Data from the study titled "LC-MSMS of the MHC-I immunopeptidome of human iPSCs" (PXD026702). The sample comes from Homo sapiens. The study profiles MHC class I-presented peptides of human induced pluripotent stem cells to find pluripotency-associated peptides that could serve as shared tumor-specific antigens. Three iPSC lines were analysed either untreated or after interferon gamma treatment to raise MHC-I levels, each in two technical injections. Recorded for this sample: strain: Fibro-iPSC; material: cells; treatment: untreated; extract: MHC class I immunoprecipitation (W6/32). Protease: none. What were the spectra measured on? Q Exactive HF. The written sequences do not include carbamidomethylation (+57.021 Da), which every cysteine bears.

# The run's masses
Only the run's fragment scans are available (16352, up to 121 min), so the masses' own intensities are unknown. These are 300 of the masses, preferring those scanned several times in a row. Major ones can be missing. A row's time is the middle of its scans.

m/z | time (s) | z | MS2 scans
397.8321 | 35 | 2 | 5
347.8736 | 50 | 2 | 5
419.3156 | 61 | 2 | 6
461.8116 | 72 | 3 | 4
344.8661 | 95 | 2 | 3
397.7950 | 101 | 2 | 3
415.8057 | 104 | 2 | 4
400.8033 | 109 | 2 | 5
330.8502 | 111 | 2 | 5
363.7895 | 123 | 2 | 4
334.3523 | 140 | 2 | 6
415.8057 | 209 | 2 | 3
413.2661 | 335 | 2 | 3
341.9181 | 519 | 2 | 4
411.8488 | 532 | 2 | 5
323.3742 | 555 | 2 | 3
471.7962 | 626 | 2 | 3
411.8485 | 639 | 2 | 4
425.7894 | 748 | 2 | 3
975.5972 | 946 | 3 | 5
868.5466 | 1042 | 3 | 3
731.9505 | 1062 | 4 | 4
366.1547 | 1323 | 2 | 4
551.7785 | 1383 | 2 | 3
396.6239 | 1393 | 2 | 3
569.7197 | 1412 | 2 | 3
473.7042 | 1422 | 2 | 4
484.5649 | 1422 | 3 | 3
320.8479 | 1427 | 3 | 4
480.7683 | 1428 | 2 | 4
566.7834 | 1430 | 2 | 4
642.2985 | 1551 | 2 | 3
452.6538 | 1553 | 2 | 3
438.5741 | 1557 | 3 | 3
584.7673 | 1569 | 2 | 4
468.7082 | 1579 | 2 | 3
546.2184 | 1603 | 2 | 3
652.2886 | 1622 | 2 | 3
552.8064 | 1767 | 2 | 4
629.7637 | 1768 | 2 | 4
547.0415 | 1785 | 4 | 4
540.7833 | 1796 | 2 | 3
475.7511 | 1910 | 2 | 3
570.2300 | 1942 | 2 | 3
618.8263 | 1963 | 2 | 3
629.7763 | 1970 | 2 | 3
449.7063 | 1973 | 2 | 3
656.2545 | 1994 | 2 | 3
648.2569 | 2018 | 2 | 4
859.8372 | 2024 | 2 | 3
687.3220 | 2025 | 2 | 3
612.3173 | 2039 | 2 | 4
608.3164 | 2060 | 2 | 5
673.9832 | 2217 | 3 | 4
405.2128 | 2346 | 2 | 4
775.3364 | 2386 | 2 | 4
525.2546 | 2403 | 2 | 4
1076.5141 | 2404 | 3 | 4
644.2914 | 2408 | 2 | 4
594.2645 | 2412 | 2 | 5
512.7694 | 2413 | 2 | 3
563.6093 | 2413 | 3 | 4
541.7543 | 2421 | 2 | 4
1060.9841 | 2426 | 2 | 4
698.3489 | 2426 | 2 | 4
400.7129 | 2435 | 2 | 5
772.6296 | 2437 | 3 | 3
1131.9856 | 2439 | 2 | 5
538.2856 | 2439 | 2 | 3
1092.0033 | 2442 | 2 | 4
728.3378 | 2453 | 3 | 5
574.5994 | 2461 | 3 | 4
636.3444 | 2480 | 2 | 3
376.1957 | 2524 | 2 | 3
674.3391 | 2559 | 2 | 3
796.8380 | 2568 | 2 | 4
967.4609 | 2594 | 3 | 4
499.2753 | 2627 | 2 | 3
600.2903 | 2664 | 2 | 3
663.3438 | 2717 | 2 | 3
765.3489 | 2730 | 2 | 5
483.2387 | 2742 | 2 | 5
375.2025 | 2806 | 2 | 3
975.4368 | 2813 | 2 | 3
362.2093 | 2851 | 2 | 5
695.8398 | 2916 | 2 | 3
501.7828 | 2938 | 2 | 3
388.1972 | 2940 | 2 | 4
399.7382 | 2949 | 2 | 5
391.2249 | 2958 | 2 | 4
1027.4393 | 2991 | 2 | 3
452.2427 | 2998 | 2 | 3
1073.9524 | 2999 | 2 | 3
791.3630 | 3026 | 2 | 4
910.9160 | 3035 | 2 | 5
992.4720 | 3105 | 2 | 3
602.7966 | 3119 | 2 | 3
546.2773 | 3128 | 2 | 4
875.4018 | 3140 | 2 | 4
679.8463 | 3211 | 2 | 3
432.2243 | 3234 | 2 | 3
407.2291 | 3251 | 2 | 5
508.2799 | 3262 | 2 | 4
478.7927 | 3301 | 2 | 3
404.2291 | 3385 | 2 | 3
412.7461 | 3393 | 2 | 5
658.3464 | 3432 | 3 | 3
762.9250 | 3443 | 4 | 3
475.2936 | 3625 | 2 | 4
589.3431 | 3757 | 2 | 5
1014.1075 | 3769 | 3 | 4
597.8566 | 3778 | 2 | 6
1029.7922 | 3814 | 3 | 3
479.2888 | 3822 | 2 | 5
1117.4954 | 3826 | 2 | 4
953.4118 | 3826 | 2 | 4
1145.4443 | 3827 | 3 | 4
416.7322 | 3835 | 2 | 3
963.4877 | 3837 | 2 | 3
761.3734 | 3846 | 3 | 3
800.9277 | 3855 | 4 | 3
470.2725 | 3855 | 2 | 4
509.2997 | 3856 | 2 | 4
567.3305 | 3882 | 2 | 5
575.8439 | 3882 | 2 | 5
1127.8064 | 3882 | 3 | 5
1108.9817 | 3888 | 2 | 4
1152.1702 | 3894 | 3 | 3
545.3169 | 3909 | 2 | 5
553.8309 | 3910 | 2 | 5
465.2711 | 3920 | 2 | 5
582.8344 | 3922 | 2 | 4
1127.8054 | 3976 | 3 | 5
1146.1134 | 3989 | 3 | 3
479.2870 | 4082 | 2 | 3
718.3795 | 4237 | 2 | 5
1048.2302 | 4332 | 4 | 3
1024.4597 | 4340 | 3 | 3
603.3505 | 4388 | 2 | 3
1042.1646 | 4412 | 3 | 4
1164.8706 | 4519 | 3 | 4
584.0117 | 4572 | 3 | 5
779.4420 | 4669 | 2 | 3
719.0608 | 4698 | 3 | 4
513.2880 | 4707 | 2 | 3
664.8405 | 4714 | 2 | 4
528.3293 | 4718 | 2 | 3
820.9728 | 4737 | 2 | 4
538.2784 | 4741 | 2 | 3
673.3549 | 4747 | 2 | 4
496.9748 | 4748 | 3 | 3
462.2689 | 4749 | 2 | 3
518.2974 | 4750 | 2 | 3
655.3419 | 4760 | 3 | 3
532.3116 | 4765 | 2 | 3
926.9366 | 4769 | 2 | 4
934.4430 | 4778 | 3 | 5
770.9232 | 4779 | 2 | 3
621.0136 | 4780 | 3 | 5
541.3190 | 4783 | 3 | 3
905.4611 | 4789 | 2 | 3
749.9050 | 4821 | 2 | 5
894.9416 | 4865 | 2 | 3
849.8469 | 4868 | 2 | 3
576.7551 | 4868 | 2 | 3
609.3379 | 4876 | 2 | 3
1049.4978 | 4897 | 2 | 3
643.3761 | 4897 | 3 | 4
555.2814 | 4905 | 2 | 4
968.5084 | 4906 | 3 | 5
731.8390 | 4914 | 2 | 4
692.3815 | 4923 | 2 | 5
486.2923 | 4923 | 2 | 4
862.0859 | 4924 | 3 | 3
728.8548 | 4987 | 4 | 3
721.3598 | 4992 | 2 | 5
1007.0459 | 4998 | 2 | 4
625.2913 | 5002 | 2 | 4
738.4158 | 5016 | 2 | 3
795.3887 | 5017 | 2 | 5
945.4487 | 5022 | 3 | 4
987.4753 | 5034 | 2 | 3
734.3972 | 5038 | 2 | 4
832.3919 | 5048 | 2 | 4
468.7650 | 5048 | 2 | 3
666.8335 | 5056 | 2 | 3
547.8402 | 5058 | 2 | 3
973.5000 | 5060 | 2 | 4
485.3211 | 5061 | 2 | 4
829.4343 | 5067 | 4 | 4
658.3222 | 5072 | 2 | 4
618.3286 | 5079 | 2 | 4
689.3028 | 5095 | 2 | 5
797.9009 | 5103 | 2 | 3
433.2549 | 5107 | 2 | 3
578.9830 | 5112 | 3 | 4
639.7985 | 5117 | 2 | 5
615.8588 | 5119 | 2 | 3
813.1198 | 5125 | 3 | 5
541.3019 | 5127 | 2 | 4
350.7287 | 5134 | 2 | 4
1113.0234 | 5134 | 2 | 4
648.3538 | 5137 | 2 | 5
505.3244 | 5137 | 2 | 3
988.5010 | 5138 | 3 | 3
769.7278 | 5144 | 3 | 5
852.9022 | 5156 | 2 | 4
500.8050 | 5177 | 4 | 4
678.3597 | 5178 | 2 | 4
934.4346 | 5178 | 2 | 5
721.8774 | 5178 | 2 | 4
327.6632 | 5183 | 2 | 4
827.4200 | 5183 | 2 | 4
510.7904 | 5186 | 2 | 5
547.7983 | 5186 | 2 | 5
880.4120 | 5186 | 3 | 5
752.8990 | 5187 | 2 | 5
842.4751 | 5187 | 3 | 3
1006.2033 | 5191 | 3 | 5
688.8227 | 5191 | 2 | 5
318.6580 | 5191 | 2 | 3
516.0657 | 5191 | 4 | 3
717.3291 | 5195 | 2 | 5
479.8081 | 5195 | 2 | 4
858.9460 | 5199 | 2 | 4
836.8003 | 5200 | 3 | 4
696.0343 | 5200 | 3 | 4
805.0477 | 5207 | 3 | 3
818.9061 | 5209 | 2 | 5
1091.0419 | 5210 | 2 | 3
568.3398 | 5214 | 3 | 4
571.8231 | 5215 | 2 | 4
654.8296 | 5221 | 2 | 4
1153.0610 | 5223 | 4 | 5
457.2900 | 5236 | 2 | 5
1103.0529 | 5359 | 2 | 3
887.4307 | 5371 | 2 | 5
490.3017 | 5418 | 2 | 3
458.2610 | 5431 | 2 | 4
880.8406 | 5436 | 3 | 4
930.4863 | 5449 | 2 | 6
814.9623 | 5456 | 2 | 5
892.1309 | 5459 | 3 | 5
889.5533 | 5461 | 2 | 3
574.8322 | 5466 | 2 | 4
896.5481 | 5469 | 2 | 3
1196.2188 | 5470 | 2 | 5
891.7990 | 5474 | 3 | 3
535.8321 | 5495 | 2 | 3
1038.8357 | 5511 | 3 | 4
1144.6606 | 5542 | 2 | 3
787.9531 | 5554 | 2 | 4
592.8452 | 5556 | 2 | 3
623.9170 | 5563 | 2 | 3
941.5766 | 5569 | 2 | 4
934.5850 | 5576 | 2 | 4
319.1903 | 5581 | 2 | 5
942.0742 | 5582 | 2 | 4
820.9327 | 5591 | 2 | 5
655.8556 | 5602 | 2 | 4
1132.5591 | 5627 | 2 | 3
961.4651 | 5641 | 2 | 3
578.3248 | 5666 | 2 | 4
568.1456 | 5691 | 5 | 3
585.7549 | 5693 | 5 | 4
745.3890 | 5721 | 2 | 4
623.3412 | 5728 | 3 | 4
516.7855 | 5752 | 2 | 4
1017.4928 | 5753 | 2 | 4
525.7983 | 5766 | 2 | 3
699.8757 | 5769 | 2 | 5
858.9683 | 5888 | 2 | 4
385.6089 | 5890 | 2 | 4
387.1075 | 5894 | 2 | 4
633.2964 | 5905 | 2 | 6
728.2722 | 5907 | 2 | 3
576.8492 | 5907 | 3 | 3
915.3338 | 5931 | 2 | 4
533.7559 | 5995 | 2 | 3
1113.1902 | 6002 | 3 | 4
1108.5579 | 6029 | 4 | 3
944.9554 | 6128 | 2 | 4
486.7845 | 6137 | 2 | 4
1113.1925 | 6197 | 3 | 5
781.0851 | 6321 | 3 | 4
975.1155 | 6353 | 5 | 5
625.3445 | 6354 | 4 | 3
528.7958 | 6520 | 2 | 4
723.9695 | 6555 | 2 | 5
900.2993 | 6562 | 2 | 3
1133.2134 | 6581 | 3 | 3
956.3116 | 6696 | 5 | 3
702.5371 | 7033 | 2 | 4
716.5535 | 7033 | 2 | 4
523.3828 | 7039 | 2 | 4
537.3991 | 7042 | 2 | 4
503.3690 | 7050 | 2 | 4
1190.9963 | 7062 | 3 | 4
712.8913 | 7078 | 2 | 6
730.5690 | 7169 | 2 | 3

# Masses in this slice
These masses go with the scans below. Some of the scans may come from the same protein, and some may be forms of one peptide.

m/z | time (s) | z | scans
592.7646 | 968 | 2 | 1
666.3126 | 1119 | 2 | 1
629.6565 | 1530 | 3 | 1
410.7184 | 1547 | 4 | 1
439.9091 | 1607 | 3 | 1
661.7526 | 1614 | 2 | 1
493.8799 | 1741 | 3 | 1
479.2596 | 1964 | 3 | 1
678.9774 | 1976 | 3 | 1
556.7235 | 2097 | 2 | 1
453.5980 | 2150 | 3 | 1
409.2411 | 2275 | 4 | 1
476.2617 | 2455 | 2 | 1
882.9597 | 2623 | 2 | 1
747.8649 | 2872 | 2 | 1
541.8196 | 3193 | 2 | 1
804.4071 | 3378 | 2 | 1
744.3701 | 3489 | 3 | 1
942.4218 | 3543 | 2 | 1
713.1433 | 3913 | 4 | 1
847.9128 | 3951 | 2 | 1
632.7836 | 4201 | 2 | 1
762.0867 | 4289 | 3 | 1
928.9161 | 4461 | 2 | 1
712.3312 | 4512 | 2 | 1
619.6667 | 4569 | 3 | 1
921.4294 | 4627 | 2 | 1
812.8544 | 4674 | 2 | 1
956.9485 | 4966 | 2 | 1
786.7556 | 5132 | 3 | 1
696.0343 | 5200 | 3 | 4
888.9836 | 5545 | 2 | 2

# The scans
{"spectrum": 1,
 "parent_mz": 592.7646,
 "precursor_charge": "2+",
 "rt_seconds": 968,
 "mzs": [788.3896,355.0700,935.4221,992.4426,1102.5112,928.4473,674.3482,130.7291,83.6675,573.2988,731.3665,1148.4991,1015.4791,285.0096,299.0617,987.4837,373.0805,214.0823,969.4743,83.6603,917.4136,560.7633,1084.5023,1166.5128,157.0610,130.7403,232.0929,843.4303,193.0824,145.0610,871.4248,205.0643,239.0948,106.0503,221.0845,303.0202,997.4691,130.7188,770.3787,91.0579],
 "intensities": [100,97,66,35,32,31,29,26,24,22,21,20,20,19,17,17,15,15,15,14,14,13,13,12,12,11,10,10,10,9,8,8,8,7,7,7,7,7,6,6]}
Fragment assignments: y_1 +S 106.0503 | y_2 +S 193.0824 | b_5 573.2988 | b_6 +T 674.3482 | b_7 +G 731.3665 | b_8 +G 788.3896 | b_9 +M[Oxidation] 935.4221 | b_10 +G 992.4426 | y_3-18 232.0929 | b_8-18 770.3787 | b_9-64 871.4248 | b_9-18 917.4136 | b_10-64 928.4473 | b_11-64 1015.4791 | parent-64^2 560.7633
Peptide call: RLSSETGGM[Oxidation]GSS [very high]
Source protein: Poly(rC)-binding protein 2 (PCBP2, Q15366)

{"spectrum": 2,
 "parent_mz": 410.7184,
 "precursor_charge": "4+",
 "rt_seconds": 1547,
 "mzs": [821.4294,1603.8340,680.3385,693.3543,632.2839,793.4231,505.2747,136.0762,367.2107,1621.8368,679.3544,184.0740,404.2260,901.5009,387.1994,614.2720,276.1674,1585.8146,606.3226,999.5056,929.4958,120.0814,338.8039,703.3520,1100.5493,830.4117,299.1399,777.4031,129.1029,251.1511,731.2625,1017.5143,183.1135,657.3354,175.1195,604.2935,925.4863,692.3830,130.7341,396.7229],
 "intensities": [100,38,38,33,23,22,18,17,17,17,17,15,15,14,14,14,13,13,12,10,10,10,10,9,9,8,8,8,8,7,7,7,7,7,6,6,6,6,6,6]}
Fragment assignments: y_1 +R 175.1195 | y_2 +T 276.1674 | y_3 +Q 404.2260 | y_4 +T 505.2747 | y_5 +T 606.3226 | y_6 +S 693.3543 | y_7 +H 830.4117 | y_10^3 +TDL 387.1994 | y_8-18 925.4863 | b_3-17 367.2107 | b_6-18 679.3544 | b_6-17 680.3385 | b_7-17 793.4231 | b_7-18^2 396.7229 | b_8-18 929.4958 | b_9-17 1017.5143
Peptide call: QVRPTDLHSTTQTR [very high]
Source protein: Cytochrome P450 2S1 (CYP2S1, Q96SQ9)

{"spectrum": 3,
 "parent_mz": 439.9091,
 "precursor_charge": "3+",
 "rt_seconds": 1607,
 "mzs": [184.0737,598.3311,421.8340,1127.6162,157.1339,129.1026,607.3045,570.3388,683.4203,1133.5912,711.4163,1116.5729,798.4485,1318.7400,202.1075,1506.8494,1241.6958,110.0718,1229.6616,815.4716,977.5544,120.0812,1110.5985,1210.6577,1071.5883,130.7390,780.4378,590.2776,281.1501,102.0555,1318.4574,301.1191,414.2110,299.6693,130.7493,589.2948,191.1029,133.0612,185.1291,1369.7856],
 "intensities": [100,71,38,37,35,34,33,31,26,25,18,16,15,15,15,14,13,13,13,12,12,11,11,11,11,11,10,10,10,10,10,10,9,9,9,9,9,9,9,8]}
Fragment assignments: y_2 +TA 191.1029 | y_6 607.3045 | y_10 1133.5912 | b_2 +AI 185.1291 | b_5 +RQE 598.3311 | b_5^2 299.6693 | b_6 +L 711.4163 | b_7 +S 798.4485 | b_10 +KSN 1127.6162 | y_6-18 589.2948 | y_6-17 590.2776 | y_10-17 1116.5729 | b_7-18 780.4378 | b_10-17 1110.5985 | b_11-18 1210.6577 | a_2 157.1339 | a_5 570.3388 | a_6 683.4203 | internal-RQE 414.2110 | Imm-E 102.0555
Peptide call: AIRQELSKSNTA [high]
Source protein: Protein enabled homolog (ENAH, Q8N8S7)

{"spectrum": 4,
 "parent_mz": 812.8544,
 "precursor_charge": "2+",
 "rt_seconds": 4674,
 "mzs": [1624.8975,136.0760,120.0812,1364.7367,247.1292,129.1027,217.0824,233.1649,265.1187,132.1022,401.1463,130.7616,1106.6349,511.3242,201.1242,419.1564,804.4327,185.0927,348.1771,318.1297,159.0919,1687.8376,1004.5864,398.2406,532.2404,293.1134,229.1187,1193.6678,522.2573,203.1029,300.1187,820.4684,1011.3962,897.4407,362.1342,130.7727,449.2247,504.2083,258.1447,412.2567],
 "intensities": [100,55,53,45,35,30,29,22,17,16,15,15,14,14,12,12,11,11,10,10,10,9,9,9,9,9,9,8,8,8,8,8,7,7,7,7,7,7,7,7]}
Fragment assignments: y_1 +L 132.1022 | y_2 +D 247.1292 | y_3 +T 348.1771 | y_4 +T 449.2247 | b_2 +EY 293.1134 | y_2-18 229.1187 | b_3-18 362.1342 | b_4-18 419.1564 | b_5-18 532.2404 | a_2 265.1187 | internal-SGL 258.1447 | internal-TTD-18 300.1187 | internal-TTD 318.1297 | Imm-F 120.0812 | Imm-Y 136.0760
Peptide call: EYSGLSDGYGFTTDL [high]
Source protein: Heterogeneous nuclear ribonucleoprotein F (HNRNPF, P52597)

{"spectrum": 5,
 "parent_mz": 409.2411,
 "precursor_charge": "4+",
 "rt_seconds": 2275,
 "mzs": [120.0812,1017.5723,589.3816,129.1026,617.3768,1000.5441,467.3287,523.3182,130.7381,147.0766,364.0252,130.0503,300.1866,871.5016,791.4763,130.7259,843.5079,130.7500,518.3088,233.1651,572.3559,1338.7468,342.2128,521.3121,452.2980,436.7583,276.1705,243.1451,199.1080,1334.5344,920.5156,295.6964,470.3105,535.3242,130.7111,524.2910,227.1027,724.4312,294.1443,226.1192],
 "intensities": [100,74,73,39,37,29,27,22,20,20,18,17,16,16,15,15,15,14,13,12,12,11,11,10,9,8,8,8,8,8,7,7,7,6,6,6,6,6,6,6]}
Fragment assignments: y_1 +Q 147.0766 | y_2 +F 294.1443 | y_4 +KL 535.3242 | y_6 +KQ 791.4763 | y_7 +E 920.5156 | y_8 +P 1017.5723 | b_2 +FK 276.1705 | b_4 +NK 518.3088 | b_5 +V 617.3768 | y_1-17 130.0503 | y_8-17 1000.5441 | b_5-18^2 300.1866 | a_5 589.3816 | internal-PE-28 199.1080 | internal-PE 227.1027 | internal-KN 243.1451 | internal-NKV 342.2128 | internal-KNKV 470.3105 | internal-PEKQKL 724.4312 | Imm-F 120.0812
Peptide call: FKNKVPEKQKLFQ [very high]
Source protein: Cytochrome c oxidase subunit 7A2, mitochondrial (COX7A2, P14406) (or a close relative)

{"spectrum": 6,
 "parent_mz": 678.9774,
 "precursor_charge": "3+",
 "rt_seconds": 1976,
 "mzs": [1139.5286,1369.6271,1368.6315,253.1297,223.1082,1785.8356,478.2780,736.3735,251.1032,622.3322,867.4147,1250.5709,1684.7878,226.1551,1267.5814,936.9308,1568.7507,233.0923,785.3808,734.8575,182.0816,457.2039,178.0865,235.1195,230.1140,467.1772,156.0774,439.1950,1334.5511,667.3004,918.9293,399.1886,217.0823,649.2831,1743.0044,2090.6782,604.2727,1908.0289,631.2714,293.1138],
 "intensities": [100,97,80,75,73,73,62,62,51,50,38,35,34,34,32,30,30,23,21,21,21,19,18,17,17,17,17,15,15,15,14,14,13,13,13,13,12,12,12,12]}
Fragment assignments: y_1 +H 156.0774 | y_2 +P 253.1297 | y_4 +PK 478.2780 | y_6 +GS 622.3322 | y_7 +N 736.3735 | y_8 +M 867.4147 | y_11 +GSQ 1139.5286 | y_12 +Q 1267.5814 | y_13 +T 1368.6315 | y_15 +TV 1568.7507 | b_2 +YS 251.1032 | b_4 +TD 467.1772 | b_6 +TV 667.3004 | y_2-18 235.1195 | y_12-17 1250.5709 | b_2-18 233.0923 | b_6-18 649.2831 | a_2 223.1082 | internal-TD 217.0823 | internal-PK 226.1551 | internal-TQ 230.1140 | y_13 iso1 1369.6271
Peptide call: YSTDTVTQGSQMNGSPKPH [very high]
Source protein: Sphingosine-1-phosphate lyase 1 (SGPL1, O95470)

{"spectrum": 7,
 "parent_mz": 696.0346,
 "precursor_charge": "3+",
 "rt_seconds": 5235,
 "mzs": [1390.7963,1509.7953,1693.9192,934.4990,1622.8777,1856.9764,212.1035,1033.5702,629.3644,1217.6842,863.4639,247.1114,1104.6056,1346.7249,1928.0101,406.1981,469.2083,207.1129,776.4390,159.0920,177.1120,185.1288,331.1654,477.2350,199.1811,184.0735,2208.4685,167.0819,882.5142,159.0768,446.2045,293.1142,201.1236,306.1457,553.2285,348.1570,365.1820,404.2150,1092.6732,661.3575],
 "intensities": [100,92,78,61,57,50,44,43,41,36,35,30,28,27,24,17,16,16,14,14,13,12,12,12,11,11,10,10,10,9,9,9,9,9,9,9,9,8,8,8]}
Fragment assignments: y_3 +KQE 404.2150 | y_5 +PK 629.3644 | y_6 +F 776.4390 | y_7 +S 863.4639 | y_8 +A 934.4990 | y_9 +V 1033.5702 | y_10 +A 1104.6056 | y_11 +L 1217.6842 | y_12 +E 1346.7249 | y_13 +Y 1509.7953 | y_14 +I 1622.8777 | y_15 +A 1693.9192 | y_16 +Y 1856.9764 | y_17 +A 1928.0101 | b_2 +GT 159.0768 | b_3-18 212.1035 | b_5-18 446.2045 | internal-AI 185.1288 | internal-YE 293.1142 | internal-AYA 306.1457 | internal-IYE 406.1981 | internal-AIYE 477.2350
Peptide call: GTAYAIYELAVASFPKKQE [very high]
Source protein: Cytochrome c oxidase subunit 7A2, mitochondrial (COX7A2, P14406)

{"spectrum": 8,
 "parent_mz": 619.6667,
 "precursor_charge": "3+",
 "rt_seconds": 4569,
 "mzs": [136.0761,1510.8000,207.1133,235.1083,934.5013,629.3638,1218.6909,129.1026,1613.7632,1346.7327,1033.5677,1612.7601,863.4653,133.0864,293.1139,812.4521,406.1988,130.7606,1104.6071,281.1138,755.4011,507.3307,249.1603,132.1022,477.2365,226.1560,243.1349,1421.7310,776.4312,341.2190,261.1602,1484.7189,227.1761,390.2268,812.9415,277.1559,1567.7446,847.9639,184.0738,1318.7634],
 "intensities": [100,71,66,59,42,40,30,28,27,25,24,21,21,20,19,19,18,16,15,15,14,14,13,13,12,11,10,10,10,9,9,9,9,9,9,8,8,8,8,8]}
Against scan 7, this peptide measures about 229.10 Da lighter. Shared peaks include that scan's y_5, y_6, y_7, y_8, y_9, y_10 and y_12.
Fragment assignments: y_5 629.3638 | y_6 +F 776.4312 | y_7 +S 863.4653 | y_8 +A 934.5013 | y_9 +V 1033.5677 | y_10 +A 1104.6071 | y_12 +EL 1346.7327 | y_13^2 +Y 755.4011 | b_2 +YA 235.1083 | a_2 207.1133 | internal-PK 226.1560 | internal-EL 243.1349 | internal-IY-28 249.1603 | internal-IY 277.1559 | internal-YE 293.1139 | internal-IYE 406.1988 | internal-AIYE 477.2365 | Imm-Y 136.0761
Peptide call: YAIYELAVASFPKKQE [very high]
Source protein: Cytochrome c oxidase subunit 7A2, mitochondrial (COX7A2, P14406)

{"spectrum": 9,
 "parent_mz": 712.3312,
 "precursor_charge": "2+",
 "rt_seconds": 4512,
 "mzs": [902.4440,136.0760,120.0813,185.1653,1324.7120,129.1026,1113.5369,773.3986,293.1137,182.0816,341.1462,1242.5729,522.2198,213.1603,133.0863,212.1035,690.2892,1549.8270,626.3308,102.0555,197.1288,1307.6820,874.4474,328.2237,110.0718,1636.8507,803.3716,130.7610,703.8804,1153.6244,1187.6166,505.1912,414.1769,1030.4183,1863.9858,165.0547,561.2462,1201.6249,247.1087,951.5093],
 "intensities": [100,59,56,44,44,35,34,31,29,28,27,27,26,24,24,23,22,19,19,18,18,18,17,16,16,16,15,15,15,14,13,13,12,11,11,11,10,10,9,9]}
Fragment assignments: y_1 +Y 182.0816 | y_4 +PNE 522.2198 | b_2 +VL 213.1603 | b_5 +EFH 626.3308 | b_6 +F 773.3986 | b_7 +E 902.4440 | b_9 +PN 1113.5369 | b_10 +E 1242.5729 | y_2-18 293.1137 | y_4-17 505.1912 | a_2 185.1653 | a_7 874.4474 | internal-PN 212.1035 | internal-EPN 341.1462 | internal-EFH 414.1769 | internal-EFHF 561.2462 | Imm-E 102.0555 | Imm-H 110.0718 | Imm-F 120.0813 | Imm-Y 136.0760
Peptide call: VLEFHFEPNEY [very high]
Source protein: Nucleosome assembly protein 1-like 1 (NAP1L1, P55209)

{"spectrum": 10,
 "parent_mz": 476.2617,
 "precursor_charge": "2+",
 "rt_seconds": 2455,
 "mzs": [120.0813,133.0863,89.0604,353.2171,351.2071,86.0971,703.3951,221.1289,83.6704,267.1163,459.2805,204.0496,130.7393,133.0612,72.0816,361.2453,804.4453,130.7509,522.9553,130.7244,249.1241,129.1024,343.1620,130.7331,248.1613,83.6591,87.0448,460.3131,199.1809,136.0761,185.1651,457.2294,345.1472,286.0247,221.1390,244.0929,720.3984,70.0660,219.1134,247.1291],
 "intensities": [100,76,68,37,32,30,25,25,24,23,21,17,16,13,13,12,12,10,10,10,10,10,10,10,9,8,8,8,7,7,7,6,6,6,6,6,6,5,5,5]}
Fragment assignments: y_2 +TK 248.1613 | y_3 +L 361.2453 | y_4 +V 460.3131 | y_6 +NE 703.3951 | y_7 +T 804.4453 | b_2 +FT 249.1241 | y_1-18 129.1024 | a_2 221.1289 | internal-NEV 343.1620 | Imm-V 72.0816 | Imm-L/I 86.0971 | Imm-F 120.0813
Peptide call: FTNEVLTK [very high]
Source protein: Nucleosome assembly protein 1-like 1 (NAP1L1, P55209)

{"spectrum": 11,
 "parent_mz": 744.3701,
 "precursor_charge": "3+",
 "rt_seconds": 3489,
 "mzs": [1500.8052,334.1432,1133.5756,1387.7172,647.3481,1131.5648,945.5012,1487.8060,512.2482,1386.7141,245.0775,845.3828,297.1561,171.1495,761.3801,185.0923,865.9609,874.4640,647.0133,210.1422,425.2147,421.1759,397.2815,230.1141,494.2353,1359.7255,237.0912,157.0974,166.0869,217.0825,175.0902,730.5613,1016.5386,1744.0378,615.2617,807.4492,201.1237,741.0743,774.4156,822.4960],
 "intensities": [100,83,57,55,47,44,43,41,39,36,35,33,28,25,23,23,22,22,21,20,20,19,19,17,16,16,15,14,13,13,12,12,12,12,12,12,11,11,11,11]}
Fragment assignments: y_2 +SM 237.0912 | y_3 +P 334.1432 | y_4 +S 421.1759 | y_8 845.3828 | b_10 1133.5756 | b_13 +PGV 1386.7141 | a_2 175.0902 | internal-PAQ 297.1561 | internal-PAQQ 425.2147 | internal-PAQQS 512.2482 | b_13 iso1 1387.7172
Peptide call: AMYTLPRQATPGVPAQQSPSM [high]
Source protein: Lysine-specific histone demethylase 1A (KDM1A, O60341)

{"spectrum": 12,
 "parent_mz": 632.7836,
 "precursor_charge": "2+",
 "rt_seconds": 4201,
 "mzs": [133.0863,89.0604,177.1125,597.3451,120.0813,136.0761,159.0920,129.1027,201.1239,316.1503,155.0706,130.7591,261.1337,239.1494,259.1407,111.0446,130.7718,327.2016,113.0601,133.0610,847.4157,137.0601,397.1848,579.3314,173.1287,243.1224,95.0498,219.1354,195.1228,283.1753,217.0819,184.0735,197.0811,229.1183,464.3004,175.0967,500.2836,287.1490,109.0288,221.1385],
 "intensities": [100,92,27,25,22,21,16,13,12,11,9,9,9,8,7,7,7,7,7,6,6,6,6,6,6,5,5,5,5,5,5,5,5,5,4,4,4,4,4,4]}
Fragment assignments: no assignments
Peptide call: no reliable match

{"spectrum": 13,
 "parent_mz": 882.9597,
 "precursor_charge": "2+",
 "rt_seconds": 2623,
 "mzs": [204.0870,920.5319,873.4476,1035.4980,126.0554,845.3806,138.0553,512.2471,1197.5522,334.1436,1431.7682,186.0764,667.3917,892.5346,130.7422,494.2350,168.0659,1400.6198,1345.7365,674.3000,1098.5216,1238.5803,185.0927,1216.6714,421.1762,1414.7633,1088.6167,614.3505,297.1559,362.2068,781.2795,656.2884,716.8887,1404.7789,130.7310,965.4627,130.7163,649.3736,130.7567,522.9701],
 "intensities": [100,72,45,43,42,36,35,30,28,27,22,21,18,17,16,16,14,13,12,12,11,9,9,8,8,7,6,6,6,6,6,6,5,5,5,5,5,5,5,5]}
Relative to scan 11, this peptide measures about 466.18 Da lighter. The peaks in common include scan 11's y_3, y_4 and y_8. Moved by the same mass: scan 11's b_10 to 667.3917 (b_6 here), b_13 to 920.5319 (b_9 here).
Fragment assignments: y_3 +PSM 334.1436 | y_4 +S 421.1762 | y_8 845.3806 | y_11 +PGV 1098.5216 | b_6 667.3917 | b_9 +PGV 920.5319 | b_11 +PA 1088.6167 | b_12 +Q 1216.6714 | b_14 +QS 1431.7682 | b_6-18 649.3736 | b_14-17 1414.7633 | a_9 892.5346 | internal-PAQ 297.1559 | internal-PAQQS 512.2471
Peptide call: LPRQATPGVPAQQSPSM [high]
Source protein: Lysine-specific histone demethylase 1A (KDM1A, O60341)

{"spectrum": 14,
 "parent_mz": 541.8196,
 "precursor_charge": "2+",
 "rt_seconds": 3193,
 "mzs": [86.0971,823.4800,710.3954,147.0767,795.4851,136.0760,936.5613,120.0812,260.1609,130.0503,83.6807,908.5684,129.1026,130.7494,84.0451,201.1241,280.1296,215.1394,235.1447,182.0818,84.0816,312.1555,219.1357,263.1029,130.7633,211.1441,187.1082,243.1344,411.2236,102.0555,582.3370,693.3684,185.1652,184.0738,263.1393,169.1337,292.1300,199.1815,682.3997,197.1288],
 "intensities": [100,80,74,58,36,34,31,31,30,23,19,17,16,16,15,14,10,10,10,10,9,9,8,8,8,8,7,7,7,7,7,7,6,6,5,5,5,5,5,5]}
Fragment assignments: y_1 +Q 147.0767 | y_2 +L 260.1609 | b_6 582.3370 | b_7 +Q 710.3954 | b_8 +I 823.4800 | b_9 +L 936.5613 | y_1-17 130.0503 | y_2-17 243.1344 | b_7-17 693.3684 | a_7 682.3997 | a_8 795.4851 | a_9 908.5684 | Imm-Q-17 84.0451 | Imm-L/I 86.0971
Peptide call: AVRSPAQILQ [high]
Source protein: Kappa-casein (CSN3, P02668, Bos taurus), a common contaminant

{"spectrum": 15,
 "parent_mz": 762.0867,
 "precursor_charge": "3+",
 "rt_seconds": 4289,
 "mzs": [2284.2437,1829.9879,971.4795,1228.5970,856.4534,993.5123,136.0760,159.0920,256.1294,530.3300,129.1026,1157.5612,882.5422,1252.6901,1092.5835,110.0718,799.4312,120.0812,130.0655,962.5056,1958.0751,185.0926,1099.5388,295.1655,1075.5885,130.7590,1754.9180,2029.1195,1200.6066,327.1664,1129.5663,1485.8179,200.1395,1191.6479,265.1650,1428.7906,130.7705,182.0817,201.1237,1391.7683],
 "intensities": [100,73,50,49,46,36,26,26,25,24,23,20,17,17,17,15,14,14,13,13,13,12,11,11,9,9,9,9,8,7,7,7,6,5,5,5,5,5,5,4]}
Fragment assignments: y_4 530.3300 | y_7 +PGD 799.4312 | y_8 +G 856.4534 | y_9 +H 993.5123 | y_10 +V 1092.5835 | y_11 +V 1191.6479 | y_13 +SL 1391.7683 | y_17 1829.9879 | y_18 +K 1958.0751 | y_19 +A 2029.1195 | b_2 +[Acetyl]-AA 185.0926 | b_3 +A 256.1294 | b_4 +A 327.1664 | b_14 1428.7906 | b_15 +G 1485.8179 | b_18 +PGD 1754.9180 | b_10-18 962.5056 | b_11-18 1075.5885 | parent 2284.2437 | internal-AK 200.1395 | internal-LS 201.1237 | Imm-H 110.0718
Peptide call: [Acetyl]-AAAAKPNNLSLVVHGPGDLRLE [very high]
Source protein: Sorbitol dehydrogenase (SORD, Q00796)

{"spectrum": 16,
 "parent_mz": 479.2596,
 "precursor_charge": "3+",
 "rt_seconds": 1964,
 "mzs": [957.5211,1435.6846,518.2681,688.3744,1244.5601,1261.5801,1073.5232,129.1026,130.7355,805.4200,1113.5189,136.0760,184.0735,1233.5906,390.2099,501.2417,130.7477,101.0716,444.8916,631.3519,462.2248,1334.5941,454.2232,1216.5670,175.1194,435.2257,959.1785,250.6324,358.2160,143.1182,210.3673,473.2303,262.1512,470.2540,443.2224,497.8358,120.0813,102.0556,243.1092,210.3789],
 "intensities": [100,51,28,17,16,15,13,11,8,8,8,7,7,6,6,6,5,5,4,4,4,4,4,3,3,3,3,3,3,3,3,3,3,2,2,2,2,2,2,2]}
Fragment assignments: y_1 +R 175.1194 | y_2 +S 262.1512 | y_3 +Q 390.2099 | y_4 +Q 518.2681 | y_5 +L 631.3519 | y_6 +G 688.3744 | b_8 805.4200 | y_4-17 501.2417 | y_4-18^2 250.6324 | internal-GQG 243.1092 | Imm-Q 101.0716 | Imm-Y 136.0760
Peptide call: IKASYGQGLQQSR [very high]
Source protein: Laminin subunit alpha-1 (LAMA1, P25391)

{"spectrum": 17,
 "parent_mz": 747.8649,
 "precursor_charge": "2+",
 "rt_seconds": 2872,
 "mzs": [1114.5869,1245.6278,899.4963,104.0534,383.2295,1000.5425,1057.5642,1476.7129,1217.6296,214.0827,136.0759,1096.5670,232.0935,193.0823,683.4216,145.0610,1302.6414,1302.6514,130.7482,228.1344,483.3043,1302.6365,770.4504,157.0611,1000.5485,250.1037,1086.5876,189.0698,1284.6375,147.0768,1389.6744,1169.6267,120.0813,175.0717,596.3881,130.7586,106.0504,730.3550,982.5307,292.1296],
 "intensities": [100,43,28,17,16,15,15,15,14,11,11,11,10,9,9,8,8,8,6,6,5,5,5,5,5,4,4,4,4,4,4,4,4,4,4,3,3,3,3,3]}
Compared with scan 1, the neutral mass is about 310.20 Da heavier. Shared peaks include that scan's y_1 and y_2. Shifted by that mass: scan 1's b_9 to 1245.6278 (b_12 here), b_10 to 1302.6514 (b_13 here).
Fragment assignments: y_1 +S 106.0504 | y_2 +S 193.0823 | y_3 +G 250.1037 | b_2 +IN 228.1344 | b_4 +VR 483.3043 | b_5 +L 596.3881 | b_6 +S 683.4216 | b_7 +S 770.4504 | b_8 +E 899.4963 | b_9 +T 1000.5425 | b_10 +G 1057.5642 | b_11 +G 1114.5869 | b_12 +M 1245.6278 | b_13 +G 1302.6514 | b_14 +S 1389.6744 | y_2-18 175.0717 | y_3-18 232.0935 | b_9-18 982.5307 | b_11-18 1096.5670 | b_13-18 1284.6375 | a_11 1086.5876 | a_12 1217.6296 | internal-GS 145.0610 | internal-GM 189.0698 | Imm-M 104.0534
Peptide call: INVRLSSETGGMGSS [very high]
Source protein: Poly(rC)-binding protein 2 (PCBP2, Q15366)

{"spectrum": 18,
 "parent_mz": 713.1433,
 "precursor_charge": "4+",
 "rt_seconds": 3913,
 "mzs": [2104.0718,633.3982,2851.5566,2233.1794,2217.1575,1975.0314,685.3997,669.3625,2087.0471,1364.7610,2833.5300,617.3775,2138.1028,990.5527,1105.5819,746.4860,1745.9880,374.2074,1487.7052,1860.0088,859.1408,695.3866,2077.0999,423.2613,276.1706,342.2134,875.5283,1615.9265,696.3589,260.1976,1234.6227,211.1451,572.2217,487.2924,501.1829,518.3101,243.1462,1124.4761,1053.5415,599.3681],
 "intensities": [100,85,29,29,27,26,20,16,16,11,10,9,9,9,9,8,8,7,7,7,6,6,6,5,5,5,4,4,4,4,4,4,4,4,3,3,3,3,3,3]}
Relative to scan 5, this peptide measures about 1215.61 Da heavier. Shared peaks include that scan's b_2, b_4 and b_5. Shifted by that mass: that scan's y_8 to 2233.1794 (y_18 here).
Fragment assignments: y_2 +LK 260.1976 | y_3 +Y 423.2613 | y_5 +PL 633.3982 | y_6 +I 746.4860 | y_7 +E 875.5283 | y_8 +D 990.5527 | y_9 +D 1105.5819 | y_10 +E 1234.6227 | y_18 2233.1794 | b_2 +FK 276.1706 | b_4 +NK 518.3101 | b_5 +V 617.3775 | b_13 1615.9265 | b_15 +ED 1860.0088 | b_16 +D 1975.0314 | b_17 +E 2104.0718 | b_18 +I 2217.1575 | b_5-18 599.3681 | b_17-17 2087.0471 | internal-IP 211.1451 | internal-KN 243.1462 | internal-NKV 342.2134 | internal-PLY 374.2074 | internal-IPLY 487.2924
Peptide call: FKNKVPEKQKLFQEDDEIPLYLK [very high]
Source protein: Cytochrome c oxidase subunit 7A2, mitochondrial (COX7A2, P14406)

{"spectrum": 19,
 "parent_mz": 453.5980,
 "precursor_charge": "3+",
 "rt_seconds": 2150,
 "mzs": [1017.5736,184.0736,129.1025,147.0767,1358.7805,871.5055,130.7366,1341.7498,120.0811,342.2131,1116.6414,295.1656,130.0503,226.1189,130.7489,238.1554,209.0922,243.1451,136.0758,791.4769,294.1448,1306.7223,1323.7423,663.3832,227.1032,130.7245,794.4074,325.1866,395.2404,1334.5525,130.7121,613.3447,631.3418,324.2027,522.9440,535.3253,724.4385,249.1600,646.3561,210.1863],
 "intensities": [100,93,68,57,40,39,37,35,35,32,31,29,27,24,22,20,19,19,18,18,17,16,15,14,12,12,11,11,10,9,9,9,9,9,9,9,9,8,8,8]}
Relative to scan 5, the neutral mass is about 275.16 Da lighter. The peaks in common include that scan's y_1, y_2, y_4, y_6 and y_8. Moved by the same mass: scan 5's b_4 to 243.1451 (b_2 here), b_5 to 342.2131 (b_3 here).
Fragment assignments: y_1 +Q 147.0767 | y_2 +F 294.1448 | y_4 +KL 535.3253 | y_5 +Q 663.3832 | y_6 +K 791.4769 | y_8 +PE 1017.5736 | y_9 +V 1116.6414 | b_2 +NK 243.1451 | b_3 +V 342.2131 | y_1-17 130.0503 | y_5-17 646.3561 | b_2-17 226.1189 | b_3-18 324.2027 | b_3-17 325.1866 | parent 1358.7805 | internal-PE-18 209.0922 | internal-PE 227.1032 | internal-PEKQKL 724.4385 | Imm-F 120.0811
Peptide call: NKVPEKQKLFQ [very high]
Source protein: Cytochrome c oxidase subunit 7A2, mitochondrial (COX7A2, P14406) (or a close relative)

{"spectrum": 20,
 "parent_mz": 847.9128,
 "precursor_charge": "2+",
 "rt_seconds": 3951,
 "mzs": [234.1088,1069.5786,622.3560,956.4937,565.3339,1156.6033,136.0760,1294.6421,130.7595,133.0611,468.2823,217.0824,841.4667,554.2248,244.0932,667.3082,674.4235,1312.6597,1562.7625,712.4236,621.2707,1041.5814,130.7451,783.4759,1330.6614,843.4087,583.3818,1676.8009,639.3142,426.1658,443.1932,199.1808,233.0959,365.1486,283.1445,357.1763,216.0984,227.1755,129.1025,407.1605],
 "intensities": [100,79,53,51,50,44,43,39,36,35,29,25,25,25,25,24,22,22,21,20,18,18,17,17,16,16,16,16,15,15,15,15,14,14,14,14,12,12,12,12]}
Fragment assignments: y_1 +N 133.0611 | y_2 +T 234.1088 | y_3 +M 365.1486 | b_2 +II 227.1755 | b_5 +DKL 583.3818 | b_6 +E 712.4236 | b_7 +E 841.4667 | b_8 +D 956.4937 | b_9 +I 1069.5786 | b_10 +S 1156.6033 | b_14 1562.7625 | y_2-18 216.0984 | y_2-17 217.0824 | b_12-18 1312.6597 | a_2 199.1808 | a_9 1041.5814 | internal-MT 233.0959 | internal-SSMT 407.1605
Peptide call: IIDKLEEDISSSMTN [very high]
Source protein: Poly(rC)-binding protein 2 (PCBP2, Q15366)

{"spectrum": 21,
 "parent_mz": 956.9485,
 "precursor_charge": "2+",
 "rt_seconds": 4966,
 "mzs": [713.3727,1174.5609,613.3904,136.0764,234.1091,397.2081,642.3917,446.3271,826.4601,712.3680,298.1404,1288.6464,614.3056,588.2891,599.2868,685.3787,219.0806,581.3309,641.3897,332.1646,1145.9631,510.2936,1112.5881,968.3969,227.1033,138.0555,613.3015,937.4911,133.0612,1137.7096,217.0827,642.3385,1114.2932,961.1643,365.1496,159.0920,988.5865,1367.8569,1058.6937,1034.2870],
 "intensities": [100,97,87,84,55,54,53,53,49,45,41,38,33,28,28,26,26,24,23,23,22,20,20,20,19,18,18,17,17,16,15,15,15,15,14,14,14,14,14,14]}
Against scan 20, this peptide measures about 218.07 Da heavier. The peaks in common include that scan's y_1, y_2 and y_3. Shifted by that mass: that scan's b_8 to 1174.5609 (b_10 here).
Fragment assignments: y_1 +N 133.0612 | y_2 +T 234.1091 | y_3 +M 365.1496 | b_2 +AM[Oxidation] 219.0806 | b_3 +I 332.1646 | b_10 1174.5609 | y_2-17 217.0827
Peptide call: AM[Oxidation]IIDKLEEDISSSMTN [high]
Source protein: Poly(rC)-binding protein 2 (PCBP2, Q15366)

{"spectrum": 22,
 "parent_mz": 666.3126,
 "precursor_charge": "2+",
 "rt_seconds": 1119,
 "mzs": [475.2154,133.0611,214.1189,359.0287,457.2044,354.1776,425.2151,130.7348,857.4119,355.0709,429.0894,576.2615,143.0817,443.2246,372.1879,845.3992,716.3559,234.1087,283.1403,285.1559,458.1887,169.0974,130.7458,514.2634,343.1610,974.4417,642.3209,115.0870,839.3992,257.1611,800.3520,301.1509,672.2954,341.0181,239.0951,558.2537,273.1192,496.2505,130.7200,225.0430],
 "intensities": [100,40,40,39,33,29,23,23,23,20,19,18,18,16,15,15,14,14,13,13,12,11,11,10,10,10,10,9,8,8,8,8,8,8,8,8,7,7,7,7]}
Fragment assignments: y_1 +N 133.0611 | y_2 +T 234.1087 | y_5 +PSG 475.2154 | y_6 +T 576.2615 | b_2 +AA 143.0817 | b_3 +A 214.1189 | b_4 +A 285.1559 | b_5 +S 372.1879 | b_6 +A 443.2246 | b_7 +A 514.2634 | b_8 +Q 642.3209 | b_10 +NT 857.4119 | y_3-18 273.1192 | y_5-18 457.2044 | y_5-17 458.1887 | y_6-18 558.2537 | y_7-18 672.2954 | y_8-18 800.3520 | b_5-18 354.1776 | b_6-18 425.2151 | b_7-18 496.2505 | b_10-18 839.3992 | a_2 115.0870 | a_4 257.1611 | internal-AAAS 301.1509 | internal-TPSG 343.1610
Peptide call: AAAASAAQNTPSGTN [very high]
Source protein: CUGBP Elav-like family member 1 (CELF1, Q92879)

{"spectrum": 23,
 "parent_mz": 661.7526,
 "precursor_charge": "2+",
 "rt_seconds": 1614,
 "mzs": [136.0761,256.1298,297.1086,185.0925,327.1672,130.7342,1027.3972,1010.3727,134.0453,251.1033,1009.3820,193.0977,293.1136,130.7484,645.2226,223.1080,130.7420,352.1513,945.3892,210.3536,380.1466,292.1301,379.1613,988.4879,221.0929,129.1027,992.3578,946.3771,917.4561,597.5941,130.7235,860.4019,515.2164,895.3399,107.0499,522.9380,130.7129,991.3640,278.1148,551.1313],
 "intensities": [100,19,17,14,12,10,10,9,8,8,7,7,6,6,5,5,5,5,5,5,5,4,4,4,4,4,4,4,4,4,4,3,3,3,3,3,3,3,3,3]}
Fragment assignments: y_1 +D 134.0453 | y_2 +Y 297.1086 | y_6 645.2226 | b_3 +AGY 292.1301 | b_4 +S 379.1613 | internal-GY-28 193.0977 | internal-GY 221.0929 | internal-YS-28 223.1080 | internal-YS 251.1033 | internal-GGY 278.1148 | Imm-Y 136.0761
Peptide call: AGYSGQNSM[Oxidation]GGYD [high]
Source protein: Heterogeneous nuclear ribonucleoprotein F (HNRNPF, P52597)

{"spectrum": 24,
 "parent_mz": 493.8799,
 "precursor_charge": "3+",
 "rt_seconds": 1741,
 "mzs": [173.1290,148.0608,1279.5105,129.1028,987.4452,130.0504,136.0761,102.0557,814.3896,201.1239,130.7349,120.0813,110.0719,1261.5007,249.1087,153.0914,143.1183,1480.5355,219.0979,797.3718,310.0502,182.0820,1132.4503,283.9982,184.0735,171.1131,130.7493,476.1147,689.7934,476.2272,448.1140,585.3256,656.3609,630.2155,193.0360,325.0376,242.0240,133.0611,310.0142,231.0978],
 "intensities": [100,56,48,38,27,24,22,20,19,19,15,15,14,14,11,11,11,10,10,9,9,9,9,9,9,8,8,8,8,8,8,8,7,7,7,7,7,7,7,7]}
Fragment assignments: y_1 +E 148.0608 | y_2 +A 219.0979 | y_7 797.3718 | y_11 1279.5105 | y_12^2 +V 689.7934 | b_2 +TV 201.1239 | y_1-18 130.0504 | y_11-18 1261.5007 | a_2 173.1290 | Imm-E 102.0557 | Imm-H 110.0719 | Imm-F 120.0813
Peptide call: TVDDDHFKSTDAE [high]
Source protein: Replication protein A 32 kDa subunit (RPA2, P15927)

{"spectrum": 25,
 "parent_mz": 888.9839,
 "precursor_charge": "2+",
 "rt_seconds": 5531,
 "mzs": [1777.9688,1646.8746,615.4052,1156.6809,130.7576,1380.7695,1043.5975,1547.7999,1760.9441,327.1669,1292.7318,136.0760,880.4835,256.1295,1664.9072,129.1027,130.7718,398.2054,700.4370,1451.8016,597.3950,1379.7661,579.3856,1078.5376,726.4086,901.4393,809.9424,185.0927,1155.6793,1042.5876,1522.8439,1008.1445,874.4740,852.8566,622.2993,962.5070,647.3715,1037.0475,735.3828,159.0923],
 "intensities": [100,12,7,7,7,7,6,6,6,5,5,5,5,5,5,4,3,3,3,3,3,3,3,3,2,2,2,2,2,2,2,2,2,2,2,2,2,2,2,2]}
Fragment assignments: y_6 700.4370 | y_9 +NLD 1042.5876 | y_10 +L 1155.6793 | y_11 +H 1292.7318 | y_12 +S 1379.7661 | b_2 +[Acetyl]-AA 185.0927 | b_3 +A 256.1295 | b_4 +A 327.1669 | b_5 +A 398.2054 | b_7 +SH 622.2993 | b_8 +L 735.3828 | b_10 +NL 962.5070 | y_16-17 1646.8746 | parent-17^2 880.4835
Peptide call: [Acetyl]-AAAAASHLNLDALREVL [very high]
Source protein: E3 ubiquitin-protein ligase TRIM32 (TRIM32, Q13049)

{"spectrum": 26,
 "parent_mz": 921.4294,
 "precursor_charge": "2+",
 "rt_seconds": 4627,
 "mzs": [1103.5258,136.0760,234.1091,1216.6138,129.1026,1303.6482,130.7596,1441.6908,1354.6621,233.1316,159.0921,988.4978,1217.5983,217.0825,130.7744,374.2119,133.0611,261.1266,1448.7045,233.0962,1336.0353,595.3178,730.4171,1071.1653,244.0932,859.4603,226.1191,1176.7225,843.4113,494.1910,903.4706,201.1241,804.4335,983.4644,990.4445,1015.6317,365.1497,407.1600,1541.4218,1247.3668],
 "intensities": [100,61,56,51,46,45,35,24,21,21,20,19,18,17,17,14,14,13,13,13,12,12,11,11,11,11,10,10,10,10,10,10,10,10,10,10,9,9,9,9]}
Against scan 21, the neutral mass is about 71.04 Da lighter. Shared peaks include that scan's y_1, y_2 and y_3. Moved by the same mass: that scan's b_3 to 261.1266 (b_2 here), b_10 to 1103.5258 (b_9 here).
Fragment assignments: y_1 +N 133.0611 | y_2 +T 234.1091 | y_3 +M 365.1497 | b_2 +M[Oxidation]I 261.1266 | b_3 +I 374.2119 | b_6 +DKL 730.4171 | b_7 +E 859.4603 | b_8 +E 988.4978 | b_9 +D 1103.5258 | b_10 +I 1216.6138 | b_11 +S 1303.6482 | y_2-17 217.0825 | a_2 233.1316 | internal-IS 201.1241 | internal-MT 233.0962 | internal-SSMT 407.1600
Peptide call: M[Oxidation]IIDKLEEDISSSMTN [very high]
Source protein: Poly(rC)-binding protein 2 (PCBP2, Q15366)

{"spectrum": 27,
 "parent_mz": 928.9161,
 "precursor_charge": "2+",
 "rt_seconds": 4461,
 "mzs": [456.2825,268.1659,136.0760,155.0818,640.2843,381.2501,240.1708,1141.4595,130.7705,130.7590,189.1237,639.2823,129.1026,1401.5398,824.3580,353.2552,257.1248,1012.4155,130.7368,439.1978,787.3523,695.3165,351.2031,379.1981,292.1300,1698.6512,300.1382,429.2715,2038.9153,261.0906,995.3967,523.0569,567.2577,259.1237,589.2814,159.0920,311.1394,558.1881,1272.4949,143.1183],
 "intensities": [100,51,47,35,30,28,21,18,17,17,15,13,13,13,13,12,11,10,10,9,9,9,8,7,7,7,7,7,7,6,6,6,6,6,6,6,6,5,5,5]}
Fragment assignments: y_2 +LG 189.1237 | y_5 +PGL 456.2825 | b_2 +FY 311.1394 | b_3 +Q 439.1978 | b_4 +Q 567.2577 | b_5 +Q 695.3165 | b_6 +E 824.3580 | b_8 +GM 1012.4155 | b_9 +E 1141.4595 | b_10 +M 1272.4949 | b_11 +E 1401.5398 | b_8-17 995.3967 | internal-PG 155.0818 | internal-QQ 257.1248 | internal-ME 261.0906 | internal-PGL 268.1659 | internal-YQ 292.1300 | internal-PGLL 381.2501 | Imm-Y 136.0760
Peptide call: FYQQQEGMEMEPGLLG [very high]
Source protein: Zinc finger CCCH domain-containing protein 4 (ZC3H4, Q9UPT8)

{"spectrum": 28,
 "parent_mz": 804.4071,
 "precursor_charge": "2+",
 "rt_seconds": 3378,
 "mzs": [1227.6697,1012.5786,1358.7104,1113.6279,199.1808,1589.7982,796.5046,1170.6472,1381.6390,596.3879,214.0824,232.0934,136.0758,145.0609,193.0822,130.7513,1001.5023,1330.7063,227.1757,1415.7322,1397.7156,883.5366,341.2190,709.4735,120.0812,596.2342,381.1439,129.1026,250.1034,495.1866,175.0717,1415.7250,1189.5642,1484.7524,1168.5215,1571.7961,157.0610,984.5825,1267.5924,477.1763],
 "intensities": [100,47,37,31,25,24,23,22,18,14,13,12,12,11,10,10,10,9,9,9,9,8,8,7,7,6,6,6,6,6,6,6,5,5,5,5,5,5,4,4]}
Compared with scan 17, this peptide measures about 113.08 Da heavier. Recurring here: scan 17's y_2 and y_3. Shifted by that mass: that scan's b_2 to 341.2190 (b_3 here), b_4 to 596.3879 (b_5 here), b_5 to 709.4735 (b_6 here), b_6 to 796.5046 (b_7 here), b_7 to 883.5366 (b_8 here).
Fragment assignments: y_2 +SS 193.0822 | y_3 +G 250.1034 | y_4 +M 381.1439 | y_6 +GG 495.1866 | y_7 +T 596.2342 | y_12 1168.5215 | y_13 +V 1267.5924 | y_14 +N 1381.6390 | b_2 +LI 227.1757 | b_3 +N 341.2190 | b_5 +VR 596.3879 | b_6 +L 709.4735 | b_7 +S 796.5046 | b_8 +S 883.5366 | b_9 +E 1012.5786 | b_10 +T 1113.6279 | b_11 +G 1170.6472 | b_12 +G 1227.6697 | b_13 +M 1358.7104 | b_14 +G 1415.7322 | y_2-18 175.0717 | y_3-18 232.0934 | y_6-18 477.1763 | b_14-18 1397.7156 | b_15-18 1484.7524 | a_2 199.1808 | a_9 984.5825 | internal-GS 145.0609
Peptide call: LINVRLSSETGGMGSS [very high]
Source protein: Poly(rC)-binding protein 2 (PCBP2, Q15366)

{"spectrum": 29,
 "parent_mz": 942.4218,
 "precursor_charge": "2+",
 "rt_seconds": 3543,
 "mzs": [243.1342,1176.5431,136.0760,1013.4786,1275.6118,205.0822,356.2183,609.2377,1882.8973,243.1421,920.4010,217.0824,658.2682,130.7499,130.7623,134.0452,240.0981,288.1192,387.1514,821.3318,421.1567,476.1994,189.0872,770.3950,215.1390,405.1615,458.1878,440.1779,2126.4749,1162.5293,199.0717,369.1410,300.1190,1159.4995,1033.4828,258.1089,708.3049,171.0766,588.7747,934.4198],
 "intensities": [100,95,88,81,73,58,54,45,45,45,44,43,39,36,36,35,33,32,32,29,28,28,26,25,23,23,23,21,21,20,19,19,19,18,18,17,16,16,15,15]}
Fragment assignments: y_1 +D 134.0452 | y_2 +A 205.0822 | y_4 +SE 421.1567 | y_6 +ST 609.2377 | y_7 +V 708.3049 | b_2 +LE 243.1342 | b_3 +L 356.2183 | b_7 770.3950 | b_9 +NE 1013.4786 | b_10 +Y 1176.5431 | b_11 +V 1275.6118 | a_2 215.1390 | internal-ST-18 171.0766 | internal-ST 189.0872 | internal-SE-18 199.0717 | internal-SE 217.0824 | internal-SEA 288.1192 | internal-STSE 405.1615 | internal-PSTENE 658.2682 | Imm-Y 136.0760
Peptide call: LELPSTENEYVSTSEAD [very high]
Source protein: WW domain-binding protein 4 (WBP4, O75554)

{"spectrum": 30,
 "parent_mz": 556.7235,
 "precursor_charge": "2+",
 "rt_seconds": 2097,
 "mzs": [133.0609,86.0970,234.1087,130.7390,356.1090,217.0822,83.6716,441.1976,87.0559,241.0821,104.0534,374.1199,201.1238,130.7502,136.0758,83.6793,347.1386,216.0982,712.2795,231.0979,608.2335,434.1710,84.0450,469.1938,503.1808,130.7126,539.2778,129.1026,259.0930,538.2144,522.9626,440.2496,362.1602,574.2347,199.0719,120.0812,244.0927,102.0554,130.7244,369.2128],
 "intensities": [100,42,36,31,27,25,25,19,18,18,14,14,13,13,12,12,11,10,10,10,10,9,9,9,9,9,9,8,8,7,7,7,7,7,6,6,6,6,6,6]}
Compared with scan 20, this peptide measures about 582.38 Da lighter. Recurring here: that scan's y_1 and y_2. Moved by the same mass: scan 20's b_7 to 259.0930 (b_2 here), b_8 to 374.1199 (b_3 here), b_10 to 574.2347 (b_5 here).
Fragment assignments: y_1 +N 133.0609 | y_2 +T 234.1087 | b_2 +EE 259.0930 | b_3 +D 374.1199 | b_5 +IS 574.2347 | y_2-18 216.0982 | y_2-17 217.0822 | y_3-18 347.1386 | y_4-18 434.1710 | y_6-18 608.2335 | b_2-18 241.0821 | b_3-18 356.1090 | b_4-18 469.1938 | a_1 102.0554 | a_2 231.0979 | internal-IS 201.1238 | Imm-E-18 84.0450 | Imm-L/I 86.0970 | Imm-N 87.0559 | Imm-M 104.0534
Peptide call: EEDISSSMTN [very high]
Source protein: Poly(rC)-binding protein 2 (PCBP2, Q15366)

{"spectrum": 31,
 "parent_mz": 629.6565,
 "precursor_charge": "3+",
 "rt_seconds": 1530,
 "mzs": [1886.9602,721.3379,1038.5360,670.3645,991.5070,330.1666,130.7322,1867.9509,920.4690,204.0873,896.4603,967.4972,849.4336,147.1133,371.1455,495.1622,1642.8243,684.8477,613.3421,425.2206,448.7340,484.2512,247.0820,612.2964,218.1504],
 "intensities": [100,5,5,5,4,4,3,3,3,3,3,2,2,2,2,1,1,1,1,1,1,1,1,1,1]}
Fragment assignments: y_1 +K 147.1133 | y_2 +A 218.1504 | y_7 721.3379 | y_8 +K 849.4336 | y_8^2 425.2206 | y_9 +A 920.4690 | y_10 +A 991.5070 | b_6 613.3421 | b_7 +G 670.3645 | b_9 +PE 896.4603 | b_9^2 448.7340 | b_10 +A 967.4972 | b_10^2 484.2512 | b_11 +A 1038.5360 | b_14^2 +KSD 684.8477 | parent 1886.9602
Peptide call: SRAQLGGPEAAKSDETAAK [very high]
Source protein: Heat shock protein beta-1 (HSPB1, P04792)

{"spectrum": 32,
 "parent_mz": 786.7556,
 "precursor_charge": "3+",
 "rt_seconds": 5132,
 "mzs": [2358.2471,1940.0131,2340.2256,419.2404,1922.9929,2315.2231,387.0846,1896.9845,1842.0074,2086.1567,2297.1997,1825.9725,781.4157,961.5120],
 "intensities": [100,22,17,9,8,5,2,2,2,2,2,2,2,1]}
Fragment assignments: y_3 +PFR 419.2404 | y_17 2086.1567 | b_16 1940.0131 | b_16-17 1922.9929 | b_16-18^2 961.5120 | parent 2358.2471
Peptide call: [Acetyl]-TERRVPFSLLRGPSWDPFR [low]
Source protein: Heat shock protein beta-1 (HSPB1, P04792), if the peptide is right

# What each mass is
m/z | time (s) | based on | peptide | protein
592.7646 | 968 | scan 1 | RLSSETGGM[Oxidation]GSS | PCBP2
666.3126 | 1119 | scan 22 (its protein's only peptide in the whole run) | AAAASAAQNTPSGTN | CELF1 (rests on one peptide)
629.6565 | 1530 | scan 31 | SRAQLGGPEAAKSDETAAK | HSPB1
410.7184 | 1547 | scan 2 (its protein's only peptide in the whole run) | QVRPTDLHSTTQTR | CYP2S1 (rests on one peptide)
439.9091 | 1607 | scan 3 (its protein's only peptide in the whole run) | AIRQELSKSNTA | ENAH (rests on one peptide)
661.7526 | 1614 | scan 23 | AGYSGQNSM[Oxidation]GGYD | HNRNPF
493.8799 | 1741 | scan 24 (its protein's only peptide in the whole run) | TVDDDHFKSTDAE | RPA2 (rests on one peptide)
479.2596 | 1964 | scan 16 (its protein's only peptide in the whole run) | IKASYGQGLQQSR | LAMA1 (rests on one peptide)
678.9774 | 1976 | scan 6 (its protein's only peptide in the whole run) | YSTDTVTQGSQMNGSPKPH | SGPL1 (rests on one peptide)
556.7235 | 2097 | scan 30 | EEDISSSMTN | PCBP2
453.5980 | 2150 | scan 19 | NKVPEKQKLFQ | COX7A2 (or a close relative)
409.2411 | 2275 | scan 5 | FKNKVPEKQKLFQ | COX7A2 (or a close relative)
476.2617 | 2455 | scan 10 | FTNEVLTK | NAP1L1
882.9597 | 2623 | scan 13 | LPRQATPGVPAQQSPSM | KDM1A
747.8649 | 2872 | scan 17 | INVRLSSETGGMGSS | PCBP2
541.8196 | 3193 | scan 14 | AVRSPAQILQ | CSN3 of Bos taurus, a contaminant
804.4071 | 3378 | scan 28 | LINVRLSSETGGMGSS | PCBP2
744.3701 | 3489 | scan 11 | AMYTLPRQATPGVPAQQSPSM | KDM1A
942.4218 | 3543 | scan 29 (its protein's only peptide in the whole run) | LELPSTENEYVSTSEAD | WBP4 (rests on one peptide)
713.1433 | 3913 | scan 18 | FKNKVPEKQKLFQEDDEIPLYLK | COX7A2
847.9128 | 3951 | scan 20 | IIDKLEEDISSSMTN | PCBP2
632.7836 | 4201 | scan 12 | unknown | -
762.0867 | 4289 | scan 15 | [Acetyl]-AAAAKPNNLSLVVHGPGDLRLE | SORD
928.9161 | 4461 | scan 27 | FYQQQEGMEMEPGLLG | ZC3H4
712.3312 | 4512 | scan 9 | VLEFHFEPNEY | NAP1L1
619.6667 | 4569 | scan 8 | YAIYELAVASFPKKQE | COX7A2
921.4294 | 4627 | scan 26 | M[Oxidation]IIDKLEEDISSSMTN | PCBP2
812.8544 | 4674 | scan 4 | EYSGLSDGYGFTTDL | HNRNPF
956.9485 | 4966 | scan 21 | AM[Oxidation]IIDKLEEDISSSMTN | PCBP2
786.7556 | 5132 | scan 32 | [Acetyl]-TERRVPFSLLRGPSWDPFR (uncertain) | HSPB1, if the peptide is right
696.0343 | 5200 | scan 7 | GTAYAIYELAVASFPKKQE | COX7A2
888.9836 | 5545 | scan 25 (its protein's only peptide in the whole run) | [Acetyl]-AAAAASHLNLDALREVL | TRIM32 (rests on one peptide)

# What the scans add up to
- Scans 1, 17, 20, 21, 26, 28 and 30: 7 peptides of Poly(rC)-binding protein 2 (PCBP2, Q15366). These scans cover residues 73-89 and 350-365 of its 365 residues.
- Scans 4 and 23: 2 peptides of Heterogeneous nuclear ribonucleoprotein F (HNRNPF, P52597). These scans cover residues 245-259 and 403-415 of its 415 residues.
- Scans 5, 7, 8, 18 and 19: 5 peptides of Cytochrome c oxidase subunit 7A2, mitochondrial (COX7A2, P14406). These scans cover residues 24-46 and 65-83 of its 83 residues. 2 of the peptides could also come from a close relative.
- Scans 9 and 10: 2 peptides of Nucleosome assembly protein 1-like 1 (NAP1L1, P55209). These scans cover residues 213-231 of its 391 residues.
- Scans 11 and 13: 2 peptides of Lysine-specific histone demethylase 1A (KDM1A, O60341). These scans cover residues 832-852 of its 852 residues.